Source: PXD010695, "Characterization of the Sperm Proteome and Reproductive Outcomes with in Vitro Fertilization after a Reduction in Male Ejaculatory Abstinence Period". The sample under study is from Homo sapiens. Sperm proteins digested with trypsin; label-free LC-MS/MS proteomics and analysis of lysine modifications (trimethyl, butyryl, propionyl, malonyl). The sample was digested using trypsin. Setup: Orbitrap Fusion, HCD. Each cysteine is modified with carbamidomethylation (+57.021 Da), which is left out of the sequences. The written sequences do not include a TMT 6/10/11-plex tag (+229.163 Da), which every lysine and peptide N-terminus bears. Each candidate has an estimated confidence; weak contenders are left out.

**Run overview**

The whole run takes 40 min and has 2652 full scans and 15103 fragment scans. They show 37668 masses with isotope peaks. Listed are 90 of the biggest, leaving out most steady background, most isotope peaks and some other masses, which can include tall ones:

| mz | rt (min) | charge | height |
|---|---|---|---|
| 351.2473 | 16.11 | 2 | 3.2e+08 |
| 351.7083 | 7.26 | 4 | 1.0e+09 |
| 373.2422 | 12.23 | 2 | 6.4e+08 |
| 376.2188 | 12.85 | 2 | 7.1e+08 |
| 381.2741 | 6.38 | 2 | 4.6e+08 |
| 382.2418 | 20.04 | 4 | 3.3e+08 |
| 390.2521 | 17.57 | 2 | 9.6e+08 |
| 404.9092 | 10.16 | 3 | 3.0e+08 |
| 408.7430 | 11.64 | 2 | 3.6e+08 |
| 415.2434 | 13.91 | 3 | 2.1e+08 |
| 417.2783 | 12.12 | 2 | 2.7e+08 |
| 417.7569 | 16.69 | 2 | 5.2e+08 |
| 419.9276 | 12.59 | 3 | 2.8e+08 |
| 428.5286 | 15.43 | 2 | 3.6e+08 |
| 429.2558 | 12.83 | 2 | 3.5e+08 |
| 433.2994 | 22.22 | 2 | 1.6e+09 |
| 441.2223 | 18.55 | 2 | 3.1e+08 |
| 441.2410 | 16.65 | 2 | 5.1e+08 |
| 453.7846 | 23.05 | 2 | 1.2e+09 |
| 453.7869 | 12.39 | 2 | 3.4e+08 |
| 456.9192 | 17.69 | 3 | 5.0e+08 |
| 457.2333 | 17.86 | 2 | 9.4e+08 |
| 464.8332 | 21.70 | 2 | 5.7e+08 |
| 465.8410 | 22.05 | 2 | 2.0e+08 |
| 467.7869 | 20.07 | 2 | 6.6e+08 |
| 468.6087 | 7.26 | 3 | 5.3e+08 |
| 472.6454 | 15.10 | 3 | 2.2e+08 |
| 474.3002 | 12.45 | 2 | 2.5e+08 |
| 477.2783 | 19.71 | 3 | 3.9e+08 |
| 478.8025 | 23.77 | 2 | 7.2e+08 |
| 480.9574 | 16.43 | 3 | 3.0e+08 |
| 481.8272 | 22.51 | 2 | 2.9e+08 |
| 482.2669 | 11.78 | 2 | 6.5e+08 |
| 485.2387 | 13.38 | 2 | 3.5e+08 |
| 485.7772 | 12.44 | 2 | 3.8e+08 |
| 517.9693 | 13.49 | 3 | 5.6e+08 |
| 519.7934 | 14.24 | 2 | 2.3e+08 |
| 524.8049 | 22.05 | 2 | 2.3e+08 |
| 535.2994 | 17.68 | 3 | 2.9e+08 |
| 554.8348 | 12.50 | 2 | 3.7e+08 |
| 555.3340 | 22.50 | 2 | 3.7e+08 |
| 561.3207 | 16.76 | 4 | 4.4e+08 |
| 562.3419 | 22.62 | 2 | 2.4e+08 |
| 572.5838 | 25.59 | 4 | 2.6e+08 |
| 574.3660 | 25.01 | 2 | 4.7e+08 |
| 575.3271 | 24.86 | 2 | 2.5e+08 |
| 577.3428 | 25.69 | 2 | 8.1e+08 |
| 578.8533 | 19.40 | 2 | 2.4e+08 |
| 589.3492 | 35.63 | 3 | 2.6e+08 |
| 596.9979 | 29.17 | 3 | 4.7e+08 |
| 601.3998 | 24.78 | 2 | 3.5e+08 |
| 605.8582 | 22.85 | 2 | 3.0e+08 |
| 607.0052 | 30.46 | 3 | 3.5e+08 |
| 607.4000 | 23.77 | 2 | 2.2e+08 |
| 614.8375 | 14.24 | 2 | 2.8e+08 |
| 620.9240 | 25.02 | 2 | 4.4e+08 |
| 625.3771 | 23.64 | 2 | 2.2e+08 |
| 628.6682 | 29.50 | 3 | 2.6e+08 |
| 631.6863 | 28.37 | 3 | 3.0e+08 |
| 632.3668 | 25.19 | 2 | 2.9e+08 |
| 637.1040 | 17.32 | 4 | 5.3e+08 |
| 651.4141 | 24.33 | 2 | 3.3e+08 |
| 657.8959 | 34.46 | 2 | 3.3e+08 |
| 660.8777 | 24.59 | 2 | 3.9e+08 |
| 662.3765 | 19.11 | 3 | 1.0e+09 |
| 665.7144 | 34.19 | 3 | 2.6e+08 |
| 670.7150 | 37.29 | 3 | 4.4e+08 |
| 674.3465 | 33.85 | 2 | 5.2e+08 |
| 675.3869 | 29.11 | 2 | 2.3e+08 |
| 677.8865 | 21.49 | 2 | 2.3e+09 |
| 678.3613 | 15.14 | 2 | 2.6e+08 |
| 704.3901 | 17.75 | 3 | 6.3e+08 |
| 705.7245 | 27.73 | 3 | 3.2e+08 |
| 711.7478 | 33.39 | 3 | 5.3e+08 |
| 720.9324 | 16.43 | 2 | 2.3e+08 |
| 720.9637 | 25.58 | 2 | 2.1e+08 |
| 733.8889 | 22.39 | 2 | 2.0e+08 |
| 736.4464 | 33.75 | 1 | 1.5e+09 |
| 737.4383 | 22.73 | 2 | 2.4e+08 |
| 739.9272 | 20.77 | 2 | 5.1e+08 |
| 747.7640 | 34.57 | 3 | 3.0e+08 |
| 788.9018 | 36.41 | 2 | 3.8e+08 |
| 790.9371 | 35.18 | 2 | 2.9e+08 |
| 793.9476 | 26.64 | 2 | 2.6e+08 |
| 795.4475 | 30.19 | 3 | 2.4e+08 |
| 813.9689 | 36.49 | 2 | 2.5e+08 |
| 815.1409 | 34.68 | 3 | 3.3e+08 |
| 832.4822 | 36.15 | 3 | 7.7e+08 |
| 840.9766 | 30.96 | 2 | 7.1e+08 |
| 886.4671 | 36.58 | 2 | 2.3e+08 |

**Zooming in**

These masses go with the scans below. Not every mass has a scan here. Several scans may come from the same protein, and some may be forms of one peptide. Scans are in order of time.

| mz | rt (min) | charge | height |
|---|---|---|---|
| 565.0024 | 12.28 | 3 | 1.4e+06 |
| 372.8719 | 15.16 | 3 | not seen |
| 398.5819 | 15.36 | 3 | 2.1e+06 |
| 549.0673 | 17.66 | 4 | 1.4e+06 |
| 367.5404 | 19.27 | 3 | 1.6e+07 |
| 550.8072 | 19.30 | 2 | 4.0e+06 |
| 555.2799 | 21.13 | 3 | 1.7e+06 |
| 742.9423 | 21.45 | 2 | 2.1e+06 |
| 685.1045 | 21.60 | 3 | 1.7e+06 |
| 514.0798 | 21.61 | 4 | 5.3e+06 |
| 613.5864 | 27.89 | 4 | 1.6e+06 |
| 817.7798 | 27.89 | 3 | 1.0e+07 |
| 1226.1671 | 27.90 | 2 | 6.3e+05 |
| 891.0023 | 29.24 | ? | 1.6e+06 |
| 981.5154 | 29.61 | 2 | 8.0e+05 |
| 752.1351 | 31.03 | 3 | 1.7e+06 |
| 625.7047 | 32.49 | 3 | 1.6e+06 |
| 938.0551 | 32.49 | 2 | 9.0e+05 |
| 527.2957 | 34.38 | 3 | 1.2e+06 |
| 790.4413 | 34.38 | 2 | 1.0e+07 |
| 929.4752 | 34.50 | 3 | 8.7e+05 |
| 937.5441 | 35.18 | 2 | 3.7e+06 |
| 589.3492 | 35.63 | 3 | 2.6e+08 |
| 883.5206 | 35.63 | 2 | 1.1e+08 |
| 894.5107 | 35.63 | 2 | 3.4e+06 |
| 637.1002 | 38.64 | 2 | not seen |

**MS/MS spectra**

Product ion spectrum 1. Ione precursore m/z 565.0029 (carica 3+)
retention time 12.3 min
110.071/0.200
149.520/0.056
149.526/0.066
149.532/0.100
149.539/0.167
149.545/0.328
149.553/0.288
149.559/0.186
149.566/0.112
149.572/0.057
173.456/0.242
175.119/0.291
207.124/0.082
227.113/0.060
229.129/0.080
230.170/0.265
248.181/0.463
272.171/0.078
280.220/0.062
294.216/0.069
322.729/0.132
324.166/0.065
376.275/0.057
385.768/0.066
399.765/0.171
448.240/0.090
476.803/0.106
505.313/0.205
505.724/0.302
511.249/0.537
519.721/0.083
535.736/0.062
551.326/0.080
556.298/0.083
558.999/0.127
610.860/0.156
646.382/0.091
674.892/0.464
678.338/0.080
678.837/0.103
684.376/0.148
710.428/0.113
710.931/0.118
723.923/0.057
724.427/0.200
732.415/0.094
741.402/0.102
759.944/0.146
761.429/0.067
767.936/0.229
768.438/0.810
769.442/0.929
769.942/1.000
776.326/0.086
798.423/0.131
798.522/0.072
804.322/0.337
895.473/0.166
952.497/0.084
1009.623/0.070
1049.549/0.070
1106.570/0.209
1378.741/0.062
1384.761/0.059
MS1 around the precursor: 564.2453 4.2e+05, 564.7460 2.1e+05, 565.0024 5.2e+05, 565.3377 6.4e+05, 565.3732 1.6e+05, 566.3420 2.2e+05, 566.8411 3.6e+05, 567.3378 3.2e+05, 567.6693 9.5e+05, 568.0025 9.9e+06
Labelled peaks:
175.119	y1
229.129	y2-NH3
230.170	cleaved tag
294.216	b1(2+)
322.729	b2(2+)
399.765	b4(2+)
448.240	y11(2+)
476.803	b6(2+)
505.313	b7(2+)
558.999	p-H2O(3+)
610.860	b10(2+)
646.382	b11(2+)
674.892	b12(2+)
684.376	y8
724.427	b13(2+)
741.402	y9
759.944	b14(2+)
798.423	y10
798.522	b4
895.473	y11
952.497	y12
1009.623	b7
1049.549	y13
1106.570	y14
Peptide call: KGPGPGGPGGAGVAR [0.99]
Source protein: Neurogranin (NRGN, Q92686)

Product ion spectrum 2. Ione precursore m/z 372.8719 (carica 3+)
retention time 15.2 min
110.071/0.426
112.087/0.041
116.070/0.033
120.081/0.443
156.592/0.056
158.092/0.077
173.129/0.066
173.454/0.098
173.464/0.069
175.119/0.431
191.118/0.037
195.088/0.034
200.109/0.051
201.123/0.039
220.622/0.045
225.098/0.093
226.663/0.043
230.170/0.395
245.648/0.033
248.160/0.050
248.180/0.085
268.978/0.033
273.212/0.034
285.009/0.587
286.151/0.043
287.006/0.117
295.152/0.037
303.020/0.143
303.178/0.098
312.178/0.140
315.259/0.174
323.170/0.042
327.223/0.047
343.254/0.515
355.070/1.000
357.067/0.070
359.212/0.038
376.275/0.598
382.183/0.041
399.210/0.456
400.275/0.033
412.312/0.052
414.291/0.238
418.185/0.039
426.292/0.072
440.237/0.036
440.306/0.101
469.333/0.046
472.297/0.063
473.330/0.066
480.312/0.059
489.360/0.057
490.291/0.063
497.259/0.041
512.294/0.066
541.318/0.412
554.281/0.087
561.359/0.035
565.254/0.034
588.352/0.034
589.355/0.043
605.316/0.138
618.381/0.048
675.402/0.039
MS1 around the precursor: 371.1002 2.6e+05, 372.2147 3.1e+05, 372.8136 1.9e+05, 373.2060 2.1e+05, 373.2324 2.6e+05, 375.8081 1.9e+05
Labelled peaks:
110.071	immonium H
112.087	immonium R-NH3
156.592	y2(2+)
158.092	y1-NH3
175.119	y1
200.109	y3(2+)
230.170	cleaved tag
295.152	y2-NH3
312.178	y2
315.259	a1
343.254	b1
382.183	y3-NH3
399.210	y3
426.292	b2-CH4SO
490.291	b2
512.294	y4
541.318	b3-CH4SO
605.316	b3
Peptide call: LM[+15.9949]DLSHR [0.98]
Source protein: Nucleoporin p54 (NUP54, Q7Z3B4)

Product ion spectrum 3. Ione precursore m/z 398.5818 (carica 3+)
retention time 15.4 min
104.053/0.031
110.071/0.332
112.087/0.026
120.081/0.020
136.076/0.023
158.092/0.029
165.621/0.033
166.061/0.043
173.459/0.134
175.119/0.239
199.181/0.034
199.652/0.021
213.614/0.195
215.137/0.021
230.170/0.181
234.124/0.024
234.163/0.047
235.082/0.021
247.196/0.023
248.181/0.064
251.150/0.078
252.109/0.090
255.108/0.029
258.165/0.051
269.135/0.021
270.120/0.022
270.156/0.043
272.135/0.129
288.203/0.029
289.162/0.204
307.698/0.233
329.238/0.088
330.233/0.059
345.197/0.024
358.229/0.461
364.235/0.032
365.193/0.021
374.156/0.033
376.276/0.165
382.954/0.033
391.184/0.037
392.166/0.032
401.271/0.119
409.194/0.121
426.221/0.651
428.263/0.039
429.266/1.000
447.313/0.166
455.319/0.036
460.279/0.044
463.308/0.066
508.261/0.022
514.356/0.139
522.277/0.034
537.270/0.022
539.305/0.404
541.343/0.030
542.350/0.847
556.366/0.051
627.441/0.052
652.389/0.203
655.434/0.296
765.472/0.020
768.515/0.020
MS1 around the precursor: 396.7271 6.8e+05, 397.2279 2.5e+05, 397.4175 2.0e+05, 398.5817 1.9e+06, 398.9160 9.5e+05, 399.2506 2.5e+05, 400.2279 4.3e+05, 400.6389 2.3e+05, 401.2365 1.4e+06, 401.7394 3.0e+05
Labelled peaks:
110.071	immonium H
112.087	immonium R-NH3
158.092	y1-NH3
175.119	y1
213.614	y3(2+)
230.170	cleaved tag
251.150	int. IH
252.109	int. HN
270.156	y4(2+)
272.135	y2-NH3
289.162	y2
330.233	a1
358.229	b1
364.235	int. LIH
365.193	int. IHN
401.271	a2
409.194	y3-NH3
426.221	y3
429.266	b2
514.356	a3
522.277	y4-NH3
539.305	y4
542.350	b3
627.441	a4
652.389	y5
655.434	b4
765.472	y6
768.515	b5
Peptide call: QALLIHNR [0.99]
Source protein: NEDD4-like E3 ubiquitin-protein ligase WWP1 (WWP1, Q9H0M0)

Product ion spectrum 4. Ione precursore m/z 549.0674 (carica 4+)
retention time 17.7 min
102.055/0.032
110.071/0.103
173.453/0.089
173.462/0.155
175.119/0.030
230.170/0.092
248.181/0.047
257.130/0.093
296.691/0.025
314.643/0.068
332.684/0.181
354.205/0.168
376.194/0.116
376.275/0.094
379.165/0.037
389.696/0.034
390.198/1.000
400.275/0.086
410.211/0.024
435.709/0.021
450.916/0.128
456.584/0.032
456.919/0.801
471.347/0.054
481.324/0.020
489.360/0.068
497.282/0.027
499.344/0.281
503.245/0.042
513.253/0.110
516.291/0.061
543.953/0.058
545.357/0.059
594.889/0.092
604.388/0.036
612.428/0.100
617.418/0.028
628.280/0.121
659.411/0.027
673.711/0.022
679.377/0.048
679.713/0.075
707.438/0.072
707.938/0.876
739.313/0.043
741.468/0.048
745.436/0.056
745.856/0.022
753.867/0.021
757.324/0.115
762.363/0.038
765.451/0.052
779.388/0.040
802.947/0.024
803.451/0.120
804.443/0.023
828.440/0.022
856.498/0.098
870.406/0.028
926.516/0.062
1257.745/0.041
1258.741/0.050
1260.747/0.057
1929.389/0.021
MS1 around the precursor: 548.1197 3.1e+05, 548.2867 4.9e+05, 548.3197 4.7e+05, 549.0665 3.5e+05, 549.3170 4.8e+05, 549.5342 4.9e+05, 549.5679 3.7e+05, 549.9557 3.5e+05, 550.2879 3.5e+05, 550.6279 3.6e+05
Labelled peaks:
102.055	immonium E
230.170	cleaved tag
332.684	b3(2+)
376.275	y1
390.198	b4(2+)
471.347	y2-H2O
481.324	y4(2+)
489.360	y2
503.245	b6(2+)
545.357	y5(2+)
594.889	y6(2+)
604.388	y3
659.411	y7(2+)
707.938	y8(2+)
762.363	b4-NH3
765.451	y9(2+)
779.388	b4
926.516	int. PEVQKD
Peptide call: RYDDPEVQKDIK [0.99]
Source protein: Stress-70 protein, mitochondrial (HSPA9, P38646)

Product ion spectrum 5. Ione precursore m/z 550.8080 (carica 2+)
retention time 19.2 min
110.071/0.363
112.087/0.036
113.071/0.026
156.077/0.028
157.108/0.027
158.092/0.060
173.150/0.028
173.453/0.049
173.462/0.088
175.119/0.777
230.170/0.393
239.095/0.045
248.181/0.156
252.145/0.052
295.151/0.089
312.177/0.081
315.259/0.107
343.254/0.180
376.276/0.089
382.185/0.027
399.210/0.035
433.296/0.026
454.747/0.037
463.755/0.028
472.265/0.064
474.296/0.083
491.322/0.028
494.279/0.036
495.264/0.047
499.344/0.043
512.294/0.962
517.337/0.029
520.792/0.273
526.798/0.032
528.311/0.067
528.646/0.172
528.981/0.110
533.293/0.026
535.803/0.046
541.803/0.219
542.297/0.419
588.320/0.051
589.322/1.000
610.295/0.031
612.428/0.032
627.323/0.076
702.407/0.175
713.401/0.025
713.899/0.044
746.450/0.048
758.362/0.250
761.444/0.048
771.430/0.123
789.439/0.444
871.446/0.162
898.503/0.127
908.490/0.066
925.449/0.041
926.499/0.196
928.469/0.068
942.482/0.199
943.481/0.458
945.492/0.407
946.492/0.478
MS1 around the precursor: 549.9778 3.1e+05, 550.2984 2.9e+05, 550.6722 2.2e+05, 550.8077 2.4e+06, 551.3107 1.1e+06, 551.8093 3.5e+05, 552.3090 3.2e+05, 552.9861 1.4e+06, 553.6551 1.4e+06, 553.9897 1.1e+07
Compared with scan 2, the neutral mass is about 15.99 Da lighter. Shared peaks include scan 2's b1, y1, y2, y3 and y4. Shifted by that mass: scan 2's b2 to 474.296, b3 to 589.322.
Labelled peaks:
110.071	immonium H
112.087	immonium R-NH3
157.108	y1-H2O
158.092	y1-NH3
175.119	y1
230.170	cleaved tag
295.151	y2-NH3
312.177	y2
315.259	a1
343.254	b1
382.185	y3-NH3
399.210	y3
454.747	b6-H2O(2+)
463.755	b6(2+)
474.296	b2
494.279	y4-H2O
495.264	y4-NH3
512.294	y4
541.803	p-H2O(2+)
542.297	p-NH3(2+)
589.322	b3
610.295	y5-NH3
627.323	y5
702.407	b4
758.362	y6
761.444	a5
771.430	b5-H2O
789.439	b5
898.503	a6
908.490	b6-H2O
926.499	b6
Peptide call: LMDLSHR [0.99]
Source protein: Nucleoporin p54 (NUP54, Q7Z3B4)

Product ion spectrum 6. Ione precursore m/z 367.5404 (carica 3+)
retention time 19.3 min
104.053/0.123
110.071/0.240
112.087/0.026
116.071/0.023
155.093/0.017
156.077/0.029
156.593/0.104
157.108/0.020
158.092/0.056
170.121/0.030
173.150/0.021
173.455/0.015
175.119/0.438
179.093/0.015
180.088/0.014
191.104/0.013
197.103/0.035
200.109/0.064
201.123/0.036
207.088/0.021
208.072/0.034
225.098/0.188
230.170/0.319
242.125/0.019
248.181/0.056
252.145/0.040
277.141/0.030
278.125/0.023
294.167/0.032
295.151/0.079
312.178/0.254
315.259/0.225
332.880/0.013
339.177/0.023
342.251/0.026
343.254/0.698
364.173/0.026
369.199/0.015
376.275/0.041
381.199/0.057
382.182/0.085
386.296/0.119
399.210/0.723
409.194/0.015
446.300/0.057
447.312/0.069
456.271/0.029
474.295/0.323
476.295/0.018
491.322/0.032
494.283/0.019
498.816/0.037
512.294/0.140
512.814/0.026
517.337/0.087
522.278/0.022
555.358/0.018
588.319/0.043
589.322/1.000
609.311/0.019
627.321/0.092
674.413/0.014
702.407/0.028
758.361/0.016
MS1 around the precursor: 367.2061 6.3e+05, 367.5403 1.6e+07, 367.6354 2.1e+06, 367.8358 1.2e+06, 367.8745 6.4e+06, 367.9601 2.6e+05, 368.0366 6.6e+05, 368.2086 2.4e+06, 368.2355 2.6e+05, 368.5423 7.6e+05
Same neutral mass as scan 5, at another charge and at about the same time. Recurring here: that scan's b3, b4, y1, y2, y3, y4, y5 and y6.
Labelled peaks:
104.053	immonium M
110.071	immonium H
112.087	immonium R-NH3
156.593	y2(2+)
157.108	y1-H2O
158.092	y1-NH3
175.119	y1
191.104	y3-H2O(2+)
197.103	int. SH-CO
200.109	y3(2+)
201.123	int. LS
207.088	int. SH-H2O
225.098	int. SH
230.170	cleaved tag
294.167	y2-H2O
295.151	y2-NH3
312.178	y2
315.259	a1
343.254	b1
381.199	y3-H2O
382.182	y3-NH3
399.210	y3
446.300	a2
474.295	b2
494.283	y4-H2O
512.294	y4
589.322	b3
609.311	y5-H2O
627.321	y5
674.413	a4
702.407	b4
758.361	y6
Peptide call: LMDLSHR [0.99]
Source protein: Nucleoporin p54 (NUP54, Q7Z3B4)

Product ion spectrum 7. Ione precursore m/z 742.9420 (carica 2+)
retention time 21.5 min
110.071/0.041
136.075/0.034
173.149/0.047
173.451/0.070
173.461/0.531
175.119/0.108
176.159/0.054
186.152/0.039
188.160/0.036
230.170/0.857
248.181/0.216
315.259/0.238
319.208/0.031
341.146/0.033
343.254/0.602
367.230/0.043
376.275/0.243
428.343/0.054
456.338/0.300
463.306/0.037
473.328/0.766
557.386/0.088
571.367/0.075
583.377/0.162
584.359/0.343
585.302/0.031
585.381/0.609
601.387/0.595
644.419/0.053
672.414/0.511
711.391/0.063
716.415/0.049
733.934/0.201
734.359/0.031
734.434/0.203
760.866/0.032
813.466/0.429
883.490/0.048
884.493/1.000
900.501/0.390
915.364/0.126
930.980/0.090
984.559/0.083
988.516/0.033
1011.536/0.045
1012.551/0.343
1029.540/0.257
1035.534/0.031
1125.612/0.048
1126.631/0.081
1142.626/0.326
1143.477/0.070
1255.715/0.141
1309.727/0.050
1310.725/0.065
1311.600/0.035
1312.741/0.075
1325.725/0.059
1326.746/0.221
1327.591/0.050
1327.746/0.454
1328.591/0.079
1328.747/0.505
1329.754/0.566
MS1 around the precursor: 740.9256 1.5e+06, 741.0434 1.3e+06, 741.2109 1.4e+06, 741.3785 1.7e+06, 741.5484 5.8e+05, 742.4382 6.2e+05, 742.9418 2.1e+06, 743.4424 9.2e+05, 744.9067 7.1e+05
Labelled peaks:
230.170	cleaved tag
315.259	a1
341.146	int. PDQ
343.254	b1
376.275	y1
428.343	a2
456.338	b2
473.328	y2
557.386	a3
583.377	y3-H2O
584.359	y3-NH3
585.381	b3
601.387	y3
644.419	a4
672.414	b4
716.415	y4
733.934	p-H2O(2+)
734.434	p-NH3(2+)
813.466	y5
884.493	b6
900.501	y6
984.559	a7
1011.536	y7-H2O
1012.551	b7
1029.540	y7
1142.626	y8
Peptide call: LLESPDQPK [0.99]
Source protein: EF-hand calcium-binding domain-containing protein 5 (EFCAB5, A4FU69)

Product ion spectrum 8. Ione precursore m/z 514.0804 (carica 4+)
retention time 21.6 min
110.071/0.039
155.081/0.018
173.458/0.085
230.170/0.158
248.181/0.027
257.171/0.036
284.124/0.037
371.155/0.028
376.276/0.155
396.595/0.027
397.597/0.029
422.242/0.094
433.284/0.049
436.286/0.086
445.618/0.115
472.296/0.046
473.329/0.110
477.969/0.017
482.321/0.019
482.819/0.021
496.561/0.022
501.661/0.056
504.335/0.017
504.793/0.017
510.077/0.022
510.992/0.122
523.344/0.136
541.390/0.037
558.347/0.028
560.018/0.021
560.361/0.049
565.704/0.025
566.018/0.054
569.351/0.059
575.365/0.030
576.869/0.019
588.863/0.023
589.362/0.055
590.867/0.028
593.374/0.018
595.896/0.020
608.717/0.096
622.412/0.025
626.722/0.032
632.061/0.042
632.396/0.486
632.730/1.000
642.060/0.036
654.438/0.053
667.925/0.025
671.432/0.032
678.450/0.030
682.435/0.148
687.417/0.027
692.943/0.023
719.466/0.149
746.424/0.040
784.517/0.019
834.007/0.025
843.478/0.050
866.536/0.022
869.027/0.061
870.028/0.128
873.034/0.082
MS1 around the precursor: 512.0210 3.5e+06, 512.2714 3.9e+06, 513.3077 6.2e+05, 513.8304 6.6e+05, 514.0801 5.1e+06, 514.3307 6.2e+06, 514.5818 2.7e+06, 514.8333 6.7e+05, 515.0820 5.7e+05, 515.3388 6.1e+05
Labelled peaks:
230.170	cleaved tag
376.276	y1
396.595	b4(3+)
445.618	b5(3+)
477.969	b6(3+)
510.992	b7(3+)
523.344	y2
560.018	b8(3+)
565.704	y8(3+)
622.412	y3
667.925	b5(2+)
719.466	y4
866.536	y5
Peptide call: ENKKFPVFK [0.99]
Source protein: Cystatin-B (CSTB, P04080)

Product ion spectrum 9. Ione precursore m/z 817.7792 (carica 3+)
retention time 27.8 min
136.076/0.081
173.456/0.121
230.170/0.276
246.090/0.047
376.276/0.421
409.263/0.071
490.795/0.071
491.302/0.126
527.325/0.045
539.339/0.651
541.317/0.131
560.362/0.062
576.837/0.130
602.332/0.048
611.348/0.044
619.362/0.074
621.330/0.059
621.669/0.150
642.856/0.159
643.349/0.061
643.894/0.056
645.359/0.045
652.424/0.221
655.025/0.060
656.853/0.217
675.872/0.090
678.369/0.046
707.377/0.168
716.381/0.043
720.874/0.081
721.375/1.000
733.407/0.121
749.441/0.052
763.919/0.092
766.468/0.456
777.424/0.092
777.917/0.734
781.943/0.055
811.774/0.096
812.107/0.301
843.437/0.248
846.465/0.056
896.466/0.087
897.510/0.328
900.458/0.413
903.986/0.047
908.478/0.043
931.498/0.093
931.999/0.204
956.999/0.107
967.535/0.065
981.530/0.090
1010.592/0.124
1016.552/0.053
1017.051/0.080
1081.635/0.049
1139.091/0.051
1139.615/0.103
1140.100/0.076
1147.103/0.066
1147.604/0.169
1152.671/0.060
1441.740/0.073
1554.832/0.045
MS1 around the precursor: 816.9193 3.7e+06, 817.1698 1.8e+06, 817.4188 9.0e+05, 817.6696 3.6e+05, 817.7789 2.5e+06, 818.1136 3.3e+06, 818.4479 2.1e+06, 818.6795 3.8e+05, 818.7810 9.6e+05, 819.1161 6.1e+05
Labelled peaks:
136.076	immonium Y
230.170	cleaved tag
246.090	int. MN
376.276	y1
409.263	b3(2+)
490.795	b4(2+)
539.339	y2
541.317	b5(2+)
576.837	b6(2+)
652.424	y3
656.853	b7(2+)
721.375	b8(2+)
749.441	y4-NH3
766.468	y4
777.917	b9(2+)
811.774	p-H2O(3+)
812.107	p-NH3(3+)
843.437	b10(2+)
897.510	y5
900.458	b11(2+)
956.999	b12(2+)
1010.592	y6
1081.635	b5
1152.671	b6
1441.740	b8
1554.832	b9
Peptide call: TKEYTACELMNIYK [0.99]
Source protein: Phenylalanine--tRNA ligase beta subunit (FARSB, Q9NSD9)

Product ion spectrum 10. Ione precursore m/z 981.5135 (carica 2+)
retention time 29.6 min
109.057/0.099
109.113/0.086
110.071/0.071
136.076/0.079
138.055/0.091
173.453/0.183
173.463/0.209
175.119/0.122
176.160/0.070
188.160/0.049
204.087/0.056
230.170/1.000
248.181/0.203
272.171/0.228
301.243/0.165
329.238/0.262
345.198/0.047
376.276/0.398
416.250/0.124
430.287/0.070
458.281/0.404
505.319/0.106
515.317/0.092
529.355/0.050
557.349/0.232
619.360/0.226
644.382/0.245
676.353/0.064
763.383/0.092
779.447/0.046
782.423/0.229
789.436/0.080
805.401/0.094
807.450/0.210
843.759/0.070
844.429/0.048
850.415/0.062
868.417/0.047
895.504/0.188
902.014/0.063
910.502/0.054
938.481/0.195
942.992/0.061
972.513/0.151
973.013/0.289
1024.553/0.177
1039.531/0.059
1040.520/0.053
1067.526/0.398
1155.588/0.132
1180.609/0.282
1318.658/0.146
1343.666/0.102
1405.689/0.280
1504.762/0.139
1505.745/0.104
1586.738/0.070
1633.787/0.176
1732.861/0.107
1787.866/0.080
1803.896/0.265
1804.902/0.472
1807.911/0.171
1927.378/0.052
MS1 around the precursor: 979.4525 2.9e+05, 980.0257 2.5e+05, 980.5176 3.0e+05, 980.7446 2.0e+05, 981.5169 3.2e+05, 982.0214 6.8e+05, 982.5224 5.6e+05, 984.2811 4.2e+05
Labelled peaks:
136.076	immonium Y
230.170	cleaved tag
301.243	a1
329.238	b1
376.276	y1
430.287	a2
458.281	b2
505.319	y2
529.355	a3
557.349	b3
619.360	y3
644.382	b4
779.447	a5
782.423	y4
789.436	b5-H2O
807.450	b5
895.504	y5
938.481	b6
972.513	p-H2O(2+)
973.013	p-NH3(2+)
1024.553	y6
1039.531	a7
1067.526	b7
1155.588	y7
1180.609	b8
1318.658	y8
1343.666	b9
1405.689	y9
1504.762	y10
1586.738	b11
1633.787	y11
Peptide call: VEVSYMEIYNEK [0.90]
Source protein: Kinesin-like protein KIF13B (KIF13B, Q9NQT8) (or a close relative)

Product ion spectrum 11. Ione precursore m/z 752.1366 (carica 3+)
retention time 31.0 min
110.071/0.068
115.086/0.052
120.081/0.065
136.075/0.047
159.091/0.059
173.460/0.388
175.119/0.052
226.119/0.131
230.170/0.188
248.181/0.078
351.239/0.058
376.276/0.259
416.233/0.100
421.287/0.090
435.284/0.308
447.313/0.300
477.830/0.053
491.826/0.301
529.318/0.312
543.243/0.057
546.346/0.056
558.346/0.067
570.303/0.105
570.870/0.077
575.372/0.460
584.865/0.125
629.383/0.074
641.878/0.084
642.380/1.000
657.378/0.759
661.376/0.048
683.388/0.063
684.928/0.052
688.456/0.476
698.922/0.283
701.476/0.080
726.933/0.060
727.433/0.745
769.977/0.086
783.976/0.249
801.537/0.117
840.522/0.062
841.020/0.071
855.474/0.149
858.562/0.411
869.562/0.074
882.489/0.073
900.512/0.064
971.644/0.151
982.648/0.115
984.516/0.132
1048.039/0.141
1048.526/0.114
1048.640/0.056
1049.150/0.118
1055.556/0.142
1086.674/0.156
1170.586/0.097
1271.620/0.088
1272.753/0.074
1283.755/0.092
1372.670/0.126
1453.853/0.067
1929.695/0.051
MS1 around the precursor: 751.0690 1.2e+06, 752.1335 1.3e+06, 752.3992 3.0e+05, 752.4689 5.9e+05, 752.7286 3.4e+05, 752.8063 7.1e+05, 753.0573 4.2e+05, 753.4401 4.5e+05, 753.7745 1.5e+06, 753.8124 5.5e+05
Labelled peaks:
159.091	immonium W
230.170	cleaved tag
351.239	b2(2+)
376.276	y1
435.284	b4(2+)
447.313	y2
491.826	b5(2+)
558.346	y3-NH3
575.372	y3
584.865	b6(2+)
642.380	b7(2+)
688.456	y4
698.922	b8(2+)
701.476	b2
727.433	b9(2+)
783.976	b10(2+)
801.537	y5
840.522	b11(2+)
841.020	b11(2+) iso1
858.562	y6
869.562	b4
971.644	y7
982.648	b5
1086.674	y8
1272.753	y9
1283.755	b7
1453.853	b9
Peptide call: KNPALWDLGIIQAK [0.99]
Source protein: Kinesin-like protein KIF13B (KIF13B, Q9NQT8)

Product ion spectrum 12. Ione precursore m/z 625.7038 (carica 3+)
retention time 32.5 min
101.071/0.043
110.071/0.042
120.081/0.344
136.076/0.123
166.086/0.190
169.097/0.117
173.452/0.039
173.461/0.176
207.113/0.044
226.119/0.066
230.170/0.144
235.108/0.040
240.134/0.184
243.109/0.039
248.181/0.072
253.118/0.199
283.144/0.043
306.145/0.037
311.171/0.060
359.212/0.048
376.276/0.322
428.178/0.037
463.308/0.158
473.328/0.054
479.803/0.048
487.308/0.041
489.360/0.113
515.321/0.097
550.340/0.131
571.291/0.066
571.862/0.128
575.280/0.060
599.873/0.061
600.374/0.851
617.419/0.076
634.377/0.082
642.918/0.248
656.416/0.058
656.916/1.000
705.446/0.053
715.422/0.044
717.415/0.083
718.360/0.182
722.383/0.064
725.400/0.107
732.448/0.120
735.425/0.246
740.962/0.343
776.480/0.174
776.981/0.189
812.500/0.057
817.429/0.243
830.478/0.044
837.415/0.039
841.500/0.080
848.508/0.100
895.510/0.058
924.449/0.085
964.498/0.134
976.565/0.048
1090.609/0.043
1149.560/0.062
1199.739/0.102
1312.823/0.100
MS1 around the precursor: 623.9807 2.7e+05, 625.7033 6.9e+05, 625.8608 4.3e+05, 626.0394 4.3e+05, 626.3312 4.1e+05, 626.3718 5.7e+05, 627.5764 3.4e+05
Labelled peaks:
120.081	immonium F
166.086	y1
169.097	int. PA
230.170	cleaved tag
235.108	y2-H2O
240.134	int. PAA
253.118	y2
306.145	y3-H2O
311.171	int. PAAA
359.212	b1
479.803	b4(2+)
487.308	int. KE
515.321	b5(2+)
571.862	b6(2+)
600.374	b7(2+)
656.916	b8(2+)
705.446	b9(2+)
732.448	b10-NH3(2+)
740.962	b10(2+)
776.480	b11(2+)
776.981	b11(2+) iso1
1199.739	b7
1312.823	b8
Peptide call: ELKEALGIPAAASF [0.99]
Source protein: Bifunctional purine biosynthesis protein ATIC (ATIC, P31939)

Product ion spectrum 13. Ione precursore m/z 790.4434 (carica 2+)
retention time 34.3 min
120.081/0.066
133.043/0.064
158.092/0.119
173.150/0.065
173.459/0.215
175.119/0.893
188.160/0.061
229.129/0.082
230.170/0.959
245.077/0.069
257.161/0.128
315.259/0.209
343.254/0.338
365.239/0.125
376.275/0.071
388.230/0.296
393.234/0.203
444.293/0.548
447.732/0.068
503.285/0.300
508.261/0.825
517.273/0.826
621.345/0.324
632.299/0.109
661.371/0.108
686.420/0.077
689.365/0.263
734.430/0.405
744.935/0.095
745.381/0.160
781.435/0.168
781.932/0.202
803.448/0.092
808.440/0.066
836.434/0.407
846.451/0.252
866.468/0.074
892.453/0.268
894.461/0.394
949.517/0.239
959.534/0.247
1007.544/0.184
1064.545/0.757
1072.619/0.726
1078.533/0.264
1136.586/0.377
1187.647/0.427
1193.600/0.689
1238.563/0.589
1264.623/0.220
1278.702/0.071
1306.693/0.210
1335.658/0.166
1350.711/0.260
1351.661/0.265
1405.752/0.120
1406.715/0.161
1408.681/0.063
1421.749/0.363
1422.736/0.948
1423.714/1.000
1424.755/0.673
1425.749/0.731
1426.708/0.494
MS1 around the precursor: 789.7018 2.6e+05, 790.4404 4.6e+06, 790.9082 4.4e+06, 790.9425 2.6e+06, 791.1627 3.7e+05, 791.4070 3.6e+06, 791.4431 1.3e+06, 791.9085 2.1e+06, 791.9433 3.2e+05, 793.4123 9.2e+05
Labelled peaks:
133.043	immonium C(cam)
158.092	y1-NH3
175.119	y1
230.170	cleaved tag
257.161	y2-NH3
365.239	a1
393.234	b1
444.293	y4
508.261	b2
621.345	b3
686.420	y6
734.430	b4
781.435	p-H2O(2+)
781.932	p-NH3(2+)
846.451	y7
866.468	a5
894.461	b5
959.534	y8
1007.544	b6
1072.619	y9
1136.586	b7
1187.647	y10
1193.600	b8
1278.702	a9
1306.693	b9
1405.752	b10
Peptide call: YDLLCLEGLVR [0.99]
Source protein: Phenylalanine--tRNA ligase beta subunit (FARSB, Q9NSD9)
Likely co-fragmented peptide: LCWFLDEAAAR, 2+, precursor 790.91. Ions: y4 388.230, b2 503.285, y5 517.273, y6 632.299, b3 689.365, y7 745.381, b4 836.434, y8 892.453, b5 949.517, b6 1064.545, y9 1078.533, y10 1238.563, b8 1264.623, b9 1335.658

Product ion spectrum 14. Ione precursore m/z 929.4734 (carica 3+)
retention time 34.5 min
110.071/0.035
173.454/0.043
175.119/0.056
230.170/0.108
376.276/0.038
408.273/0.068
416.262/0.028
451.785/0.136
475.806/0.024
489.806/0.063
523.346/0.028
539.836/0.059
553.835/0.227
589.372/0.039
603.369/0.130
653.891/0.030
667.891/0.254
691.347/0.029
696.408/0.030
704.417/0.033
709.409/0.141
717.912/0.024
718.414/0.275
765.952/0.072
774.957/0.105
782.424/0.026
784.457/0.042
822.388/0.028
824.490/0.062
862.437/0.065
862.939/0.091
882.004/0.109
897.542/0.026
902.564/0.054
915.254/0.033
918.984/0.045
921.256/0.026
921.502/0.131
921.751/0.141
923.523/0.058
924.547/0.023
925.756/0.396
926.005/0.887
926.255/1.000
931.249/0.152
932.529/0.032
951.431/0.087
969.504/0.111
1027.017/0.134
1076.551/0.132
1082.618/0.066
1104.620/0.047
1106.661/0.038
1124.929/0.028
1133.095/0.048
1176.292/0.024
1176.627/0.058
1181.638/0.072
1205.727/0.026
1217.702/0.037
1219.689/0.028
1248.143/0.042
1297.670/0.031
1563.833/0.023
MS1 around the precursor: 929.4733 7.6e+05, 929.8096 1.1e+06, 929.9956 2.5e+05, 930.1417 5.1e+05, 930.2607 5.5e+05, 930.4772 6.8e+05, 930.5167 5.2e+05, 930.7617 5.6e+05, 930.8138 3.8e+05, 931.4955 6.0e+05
Labelled peaks:
110.071	immonium H
230.170	cleaved tag
376.276	y1
523.346	y2
691.347	b4
784.457	y4
822.388	b5
897.542	y5
951.431	b6
1082.618	y7
1219.689	y8
Peptide call: QMAMMEPMIGFAHGQINFFK [0.90]
Source protein: DCC-interacting protein 13-beta (APPL2, Q8NEU8)

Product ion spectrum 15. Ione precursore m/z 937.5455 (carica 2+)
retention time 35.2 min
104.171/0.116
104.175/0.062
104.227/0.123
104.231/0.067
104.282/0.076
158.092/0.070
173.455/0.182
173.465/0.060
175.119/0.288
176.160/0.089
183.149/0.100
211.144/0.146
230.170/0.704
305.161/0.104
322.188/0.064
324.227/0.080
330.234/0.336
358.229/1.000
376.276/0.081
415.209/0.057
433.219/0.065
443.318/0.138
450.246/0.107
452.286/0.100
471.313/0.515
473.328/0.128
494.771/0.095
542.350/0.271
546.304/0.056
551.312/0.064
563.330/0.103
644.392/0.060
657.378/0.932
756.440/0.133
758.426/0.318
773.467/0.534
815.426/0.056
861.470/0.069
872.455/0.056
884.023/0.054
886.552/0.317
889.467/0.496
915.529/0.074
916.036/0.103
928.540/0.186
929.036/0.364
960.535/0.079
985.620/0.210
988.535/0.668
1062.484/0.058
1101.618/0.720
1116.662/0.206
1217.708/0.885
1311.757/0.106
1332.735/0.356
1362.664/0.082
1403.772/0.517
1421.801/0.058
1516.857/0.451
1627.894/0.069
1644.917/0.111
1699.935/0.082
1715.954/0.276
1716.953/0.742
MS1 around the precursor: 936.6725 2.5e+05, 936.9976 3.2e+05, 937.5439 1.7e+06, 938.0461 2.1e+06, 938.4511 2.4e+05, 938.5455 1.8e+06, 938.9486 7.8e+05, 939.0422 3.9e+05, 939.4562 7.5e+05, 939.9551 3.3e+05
Labelled peaks:
158.092	y1-NH3
175.119	y1
183.149	int. LP-CO
211.144	int. LP
230.170	cleaved tag
305.161	y2-NH3
322.188	y2
324.227	int. LPI
330.234	a1
358.229	b1
433.219	y3-NH3
443.318	a2
450.246	y3
452.286	int. PIIQ
471.313	b2
542.350	b3
546.304	y4-NH3
563.330	y4
657.378	b4
756.440	y6-NH3
758.426	b5
773.467	y6
861.470	a6
886.552	y7
889.467	b6
928.540	p-H2O(2+)
929.036	p-NH3(2+)
960.535	a7
985.620	y8
988.535	b7
1101.618	b8
1116.662	y9
1217.708	y10
1311.757	b10
1332.735	y11
1403.772	y12
1516.857	y13
Peptide call: QLADTMVLPIIQFR [0.99]
Source protein: DCC-interacting protein 13-beta (APPL2, Q8NEU8)

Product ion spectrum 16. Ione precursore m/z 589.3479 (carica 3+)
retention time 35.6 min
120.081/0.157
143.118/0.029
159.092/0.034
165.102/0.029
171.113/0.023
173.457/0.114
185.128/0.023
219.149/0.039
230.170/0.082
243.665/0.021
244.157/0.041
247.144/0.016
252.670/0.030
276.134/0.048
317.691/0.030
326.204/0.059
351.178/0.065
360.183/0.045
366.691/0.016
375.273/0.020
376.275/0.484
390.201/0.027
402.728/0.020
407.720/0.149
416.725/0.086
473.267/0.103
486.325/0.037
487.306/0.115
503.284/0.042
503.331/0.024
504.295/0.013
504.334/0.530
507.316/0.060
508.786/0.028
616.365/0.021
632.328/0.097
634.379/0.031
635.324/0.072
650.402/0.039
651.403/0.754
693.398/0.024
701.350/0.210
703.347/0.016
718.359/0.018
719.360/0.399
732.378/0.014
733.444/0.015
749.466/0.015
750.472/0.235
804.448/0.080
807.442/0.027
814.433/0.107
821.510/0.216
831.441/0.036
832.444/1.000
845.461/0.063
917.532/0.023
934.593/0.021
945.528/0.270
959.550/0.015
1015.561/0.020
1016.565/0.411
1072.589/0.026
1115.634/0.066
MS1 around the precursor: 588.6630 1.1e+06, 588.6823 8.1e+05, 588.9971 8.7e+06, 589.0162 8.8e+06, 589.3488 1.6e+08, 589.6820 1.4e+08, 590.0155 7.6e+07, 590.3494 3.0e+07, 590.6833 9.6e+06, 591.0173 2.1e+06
Labelled peaks:
120.081	immonium F
143.118	int. AV-CO
171.113	int. AV
185.128	int. IA
219.149	int. VF-CO
230.170	cleaved tag
244.157	y2-NH3(2+)
247.144	int. VF
252.670	y2(2+)
276.134	int. FQ
317.691	y3-NH3(2+)
326.204	y3(2+)
376.275	y1
390.201	b1
486.325	y2-H2O
487.306	y2-NH3
503.284	b2
504.334	y2
632.328	b3
634.379	y3-NH3
651.403	y3
701.350	b4-H2O
719.360	b4
733.444	y4-NH3
750.472	y4
804.448	a5
814.433	b5-H2O
821.510	y5
832.444	b5
917.532	a6
934.593	y6
945.528	b6
1016.565	b7
1115.634	b8
Peptide call: CIESLIAVFQK [0.99]
Source protein: Protein S100-A11 (S100A11, P31949)
Likely co-fragmented peptide: EFEPLLNWMK, 3+, precursor 589.00. Ions: y2 507.316, b3 635.324, y3 693.398, b4 732.378, y4 807.442, b5 845.461, b7 1072.589

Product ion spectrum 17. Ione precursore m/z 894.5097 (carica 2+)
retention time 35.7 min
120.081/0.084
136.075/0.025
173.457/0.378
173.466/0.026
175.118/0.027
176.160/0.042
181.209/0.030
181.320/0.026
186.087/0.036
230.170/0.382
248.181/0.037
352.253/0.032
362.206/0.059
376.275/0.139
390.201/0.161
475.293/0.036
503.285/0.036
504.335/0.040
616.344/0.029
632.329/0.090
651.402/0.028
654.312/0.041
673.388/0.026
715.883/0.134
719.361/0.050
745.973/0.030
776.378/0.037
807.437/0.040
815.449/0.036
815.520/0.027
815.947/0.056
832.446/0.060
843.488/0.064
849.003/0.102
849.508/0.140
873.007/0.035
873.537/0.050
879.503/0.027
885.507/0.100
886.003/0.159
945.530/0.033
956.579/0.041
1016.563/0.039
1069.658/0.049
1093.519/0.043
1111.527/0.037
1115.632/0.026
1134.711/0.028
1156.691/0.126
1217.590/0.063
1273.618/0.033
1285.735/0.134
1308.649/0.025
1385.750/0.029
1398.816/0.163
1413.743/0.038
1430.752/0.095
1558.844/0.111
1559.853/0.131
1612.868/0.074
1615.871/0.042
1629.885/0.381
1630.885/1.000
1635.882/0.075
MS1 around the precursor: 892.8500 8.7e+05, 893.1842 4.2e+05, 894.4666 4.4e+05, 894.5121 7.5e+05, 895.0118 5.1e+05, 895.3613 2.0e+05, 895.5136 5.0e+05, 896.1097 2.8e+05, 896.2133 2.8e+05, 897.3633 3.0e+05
Labelled peaks: -
Peptide call: none found

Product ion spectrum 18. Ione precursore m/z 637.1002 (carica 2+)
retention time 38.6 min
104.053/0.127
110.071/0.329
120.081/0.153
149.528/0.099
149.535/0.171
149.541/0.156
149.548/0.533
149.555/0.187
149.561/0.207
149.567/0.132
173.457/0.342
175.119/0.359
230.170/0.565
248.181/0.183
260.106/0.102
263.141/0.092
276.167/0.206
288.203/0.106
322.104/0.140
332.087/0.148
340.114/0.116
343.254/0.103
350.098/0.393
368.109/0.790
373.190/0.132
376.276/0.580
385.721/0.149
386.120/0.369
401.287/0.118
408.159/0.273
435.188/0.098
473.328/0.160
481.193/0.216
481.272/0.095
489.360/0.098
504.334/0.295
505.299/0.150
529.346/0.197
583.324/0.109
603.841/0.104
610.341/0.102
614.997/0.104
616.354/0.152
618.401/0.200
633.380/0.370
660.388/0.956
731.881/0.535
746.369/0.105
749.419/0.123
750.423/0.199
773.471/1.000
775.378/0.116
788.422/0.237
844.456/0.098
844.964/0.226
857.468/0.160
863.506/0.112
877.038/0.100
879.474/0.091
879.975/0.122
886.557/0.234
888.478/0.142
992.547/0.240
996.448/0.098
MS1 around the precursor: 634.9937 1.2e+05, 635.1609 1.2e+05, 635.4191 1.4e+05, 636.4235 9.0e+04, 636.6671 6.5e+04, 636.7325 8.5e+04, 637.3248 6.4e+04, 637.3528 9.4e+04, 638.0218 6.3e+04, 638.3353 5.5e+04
Labelled peaks: -
Peptide call: not identified

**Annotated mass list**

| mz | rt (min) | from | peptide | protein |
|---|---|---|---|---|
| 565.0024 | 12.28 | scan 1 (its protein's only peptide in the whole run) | KGPGPGGPGGAGVAR | NRGN (rests on one peptide) |
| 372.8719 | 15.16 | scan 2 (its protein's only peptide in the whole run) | LM[+15.9949]DLSHR | NUP54 (rests on one peptide) |
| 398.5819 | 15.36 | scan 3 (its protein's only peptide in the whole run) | QALLIHNR | WWP1 (rests on one peptide) |
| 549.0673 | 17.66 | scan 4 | RYDDPEVQKDIK | HSPA9 |
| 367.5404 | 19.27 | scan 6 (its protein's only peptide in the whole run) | LMDLSHR | NUP54 (rests on one peptide) |
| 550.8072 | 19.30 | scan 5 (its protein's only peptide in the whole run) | LMDLSHR | NUP54 (rests on one peptide) |
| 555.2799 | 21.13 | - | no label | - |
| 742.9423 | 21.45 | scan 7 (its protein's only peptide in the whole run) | LLESPDQPK | EFCAB5 (rests on one peptide) |
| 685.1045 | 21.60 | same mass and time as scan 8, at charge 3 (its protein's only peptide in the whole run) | ENKKFPVFK | CSTB (rests on one peptide) |
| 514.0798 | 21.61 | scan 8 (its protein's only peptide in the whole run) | ENKKFPVFK | CSTB (rests on one peptide) |
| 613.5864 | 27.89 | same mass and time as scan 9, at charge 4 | TKEYTACELMNIYK | FARSB |
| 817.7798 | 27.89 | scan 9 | TKEYTACELMNIYK | FARSB |
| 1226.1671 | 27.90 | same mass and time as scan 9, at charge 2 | TKEYTACELMNIYK | FARSB |
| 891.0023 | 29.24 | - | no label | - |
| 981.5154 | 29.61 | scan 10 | VEVSYMEIYNEK | KIF13B (or a close relative) |
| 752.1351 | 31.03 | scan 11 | KNPALWDLGIIQAK | KIF13B |
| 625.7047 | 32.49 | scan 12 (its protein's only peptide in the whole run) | ELKEALGIPAAASF | ATIC (rests on one peptide) |
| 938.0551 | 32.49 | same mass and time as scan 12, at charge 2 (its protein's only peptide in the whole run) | ELKEALGIPAAASF | ATIC (rests on one peptide) |
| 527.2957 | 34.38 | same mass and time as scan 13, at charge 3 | YDLLCLEGLVR | FARSB |
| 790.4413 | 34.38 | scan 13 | YDLLCLEGLVR | FARSB |
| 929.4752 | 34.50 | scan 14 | QMAMMEPMIGFAHGQINFFK | APPL2 |
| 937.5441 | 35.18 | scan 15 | QLADTMVLPIIQFR | APPL2 |
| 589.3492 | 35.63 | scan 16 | CIESLIAVFQK | S100A11 |
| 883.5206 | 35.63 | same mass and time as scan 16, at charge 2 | CIESLIAVFQK | S100A11 |
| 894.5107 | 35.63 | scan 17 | no label | - |
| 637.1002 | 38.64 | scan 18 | no label | - |

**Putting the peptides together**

- Scans 9 and 13: 2 peptides of Phenylalanine--tRNA ligase beta subunit (FARSB, Q9NSD9). These scans cover residues 72-82 and 189-202 of its 589 residues.
- Scans 10 and 11: 2 peptides of Kinesin-like protein KIF13B (KIF13B, Q9NQT8). These scans cover residues 146-157 and 961-974 of its 1826 residues. 1 of the peptides could also come from a close relative.
- Scans 14 and 15: 2 peptides of DCC-interacting protein 13-beta (APPL2, Q8NEU8). These scans cover residues 106-119 and 193-212 of its 664 residues.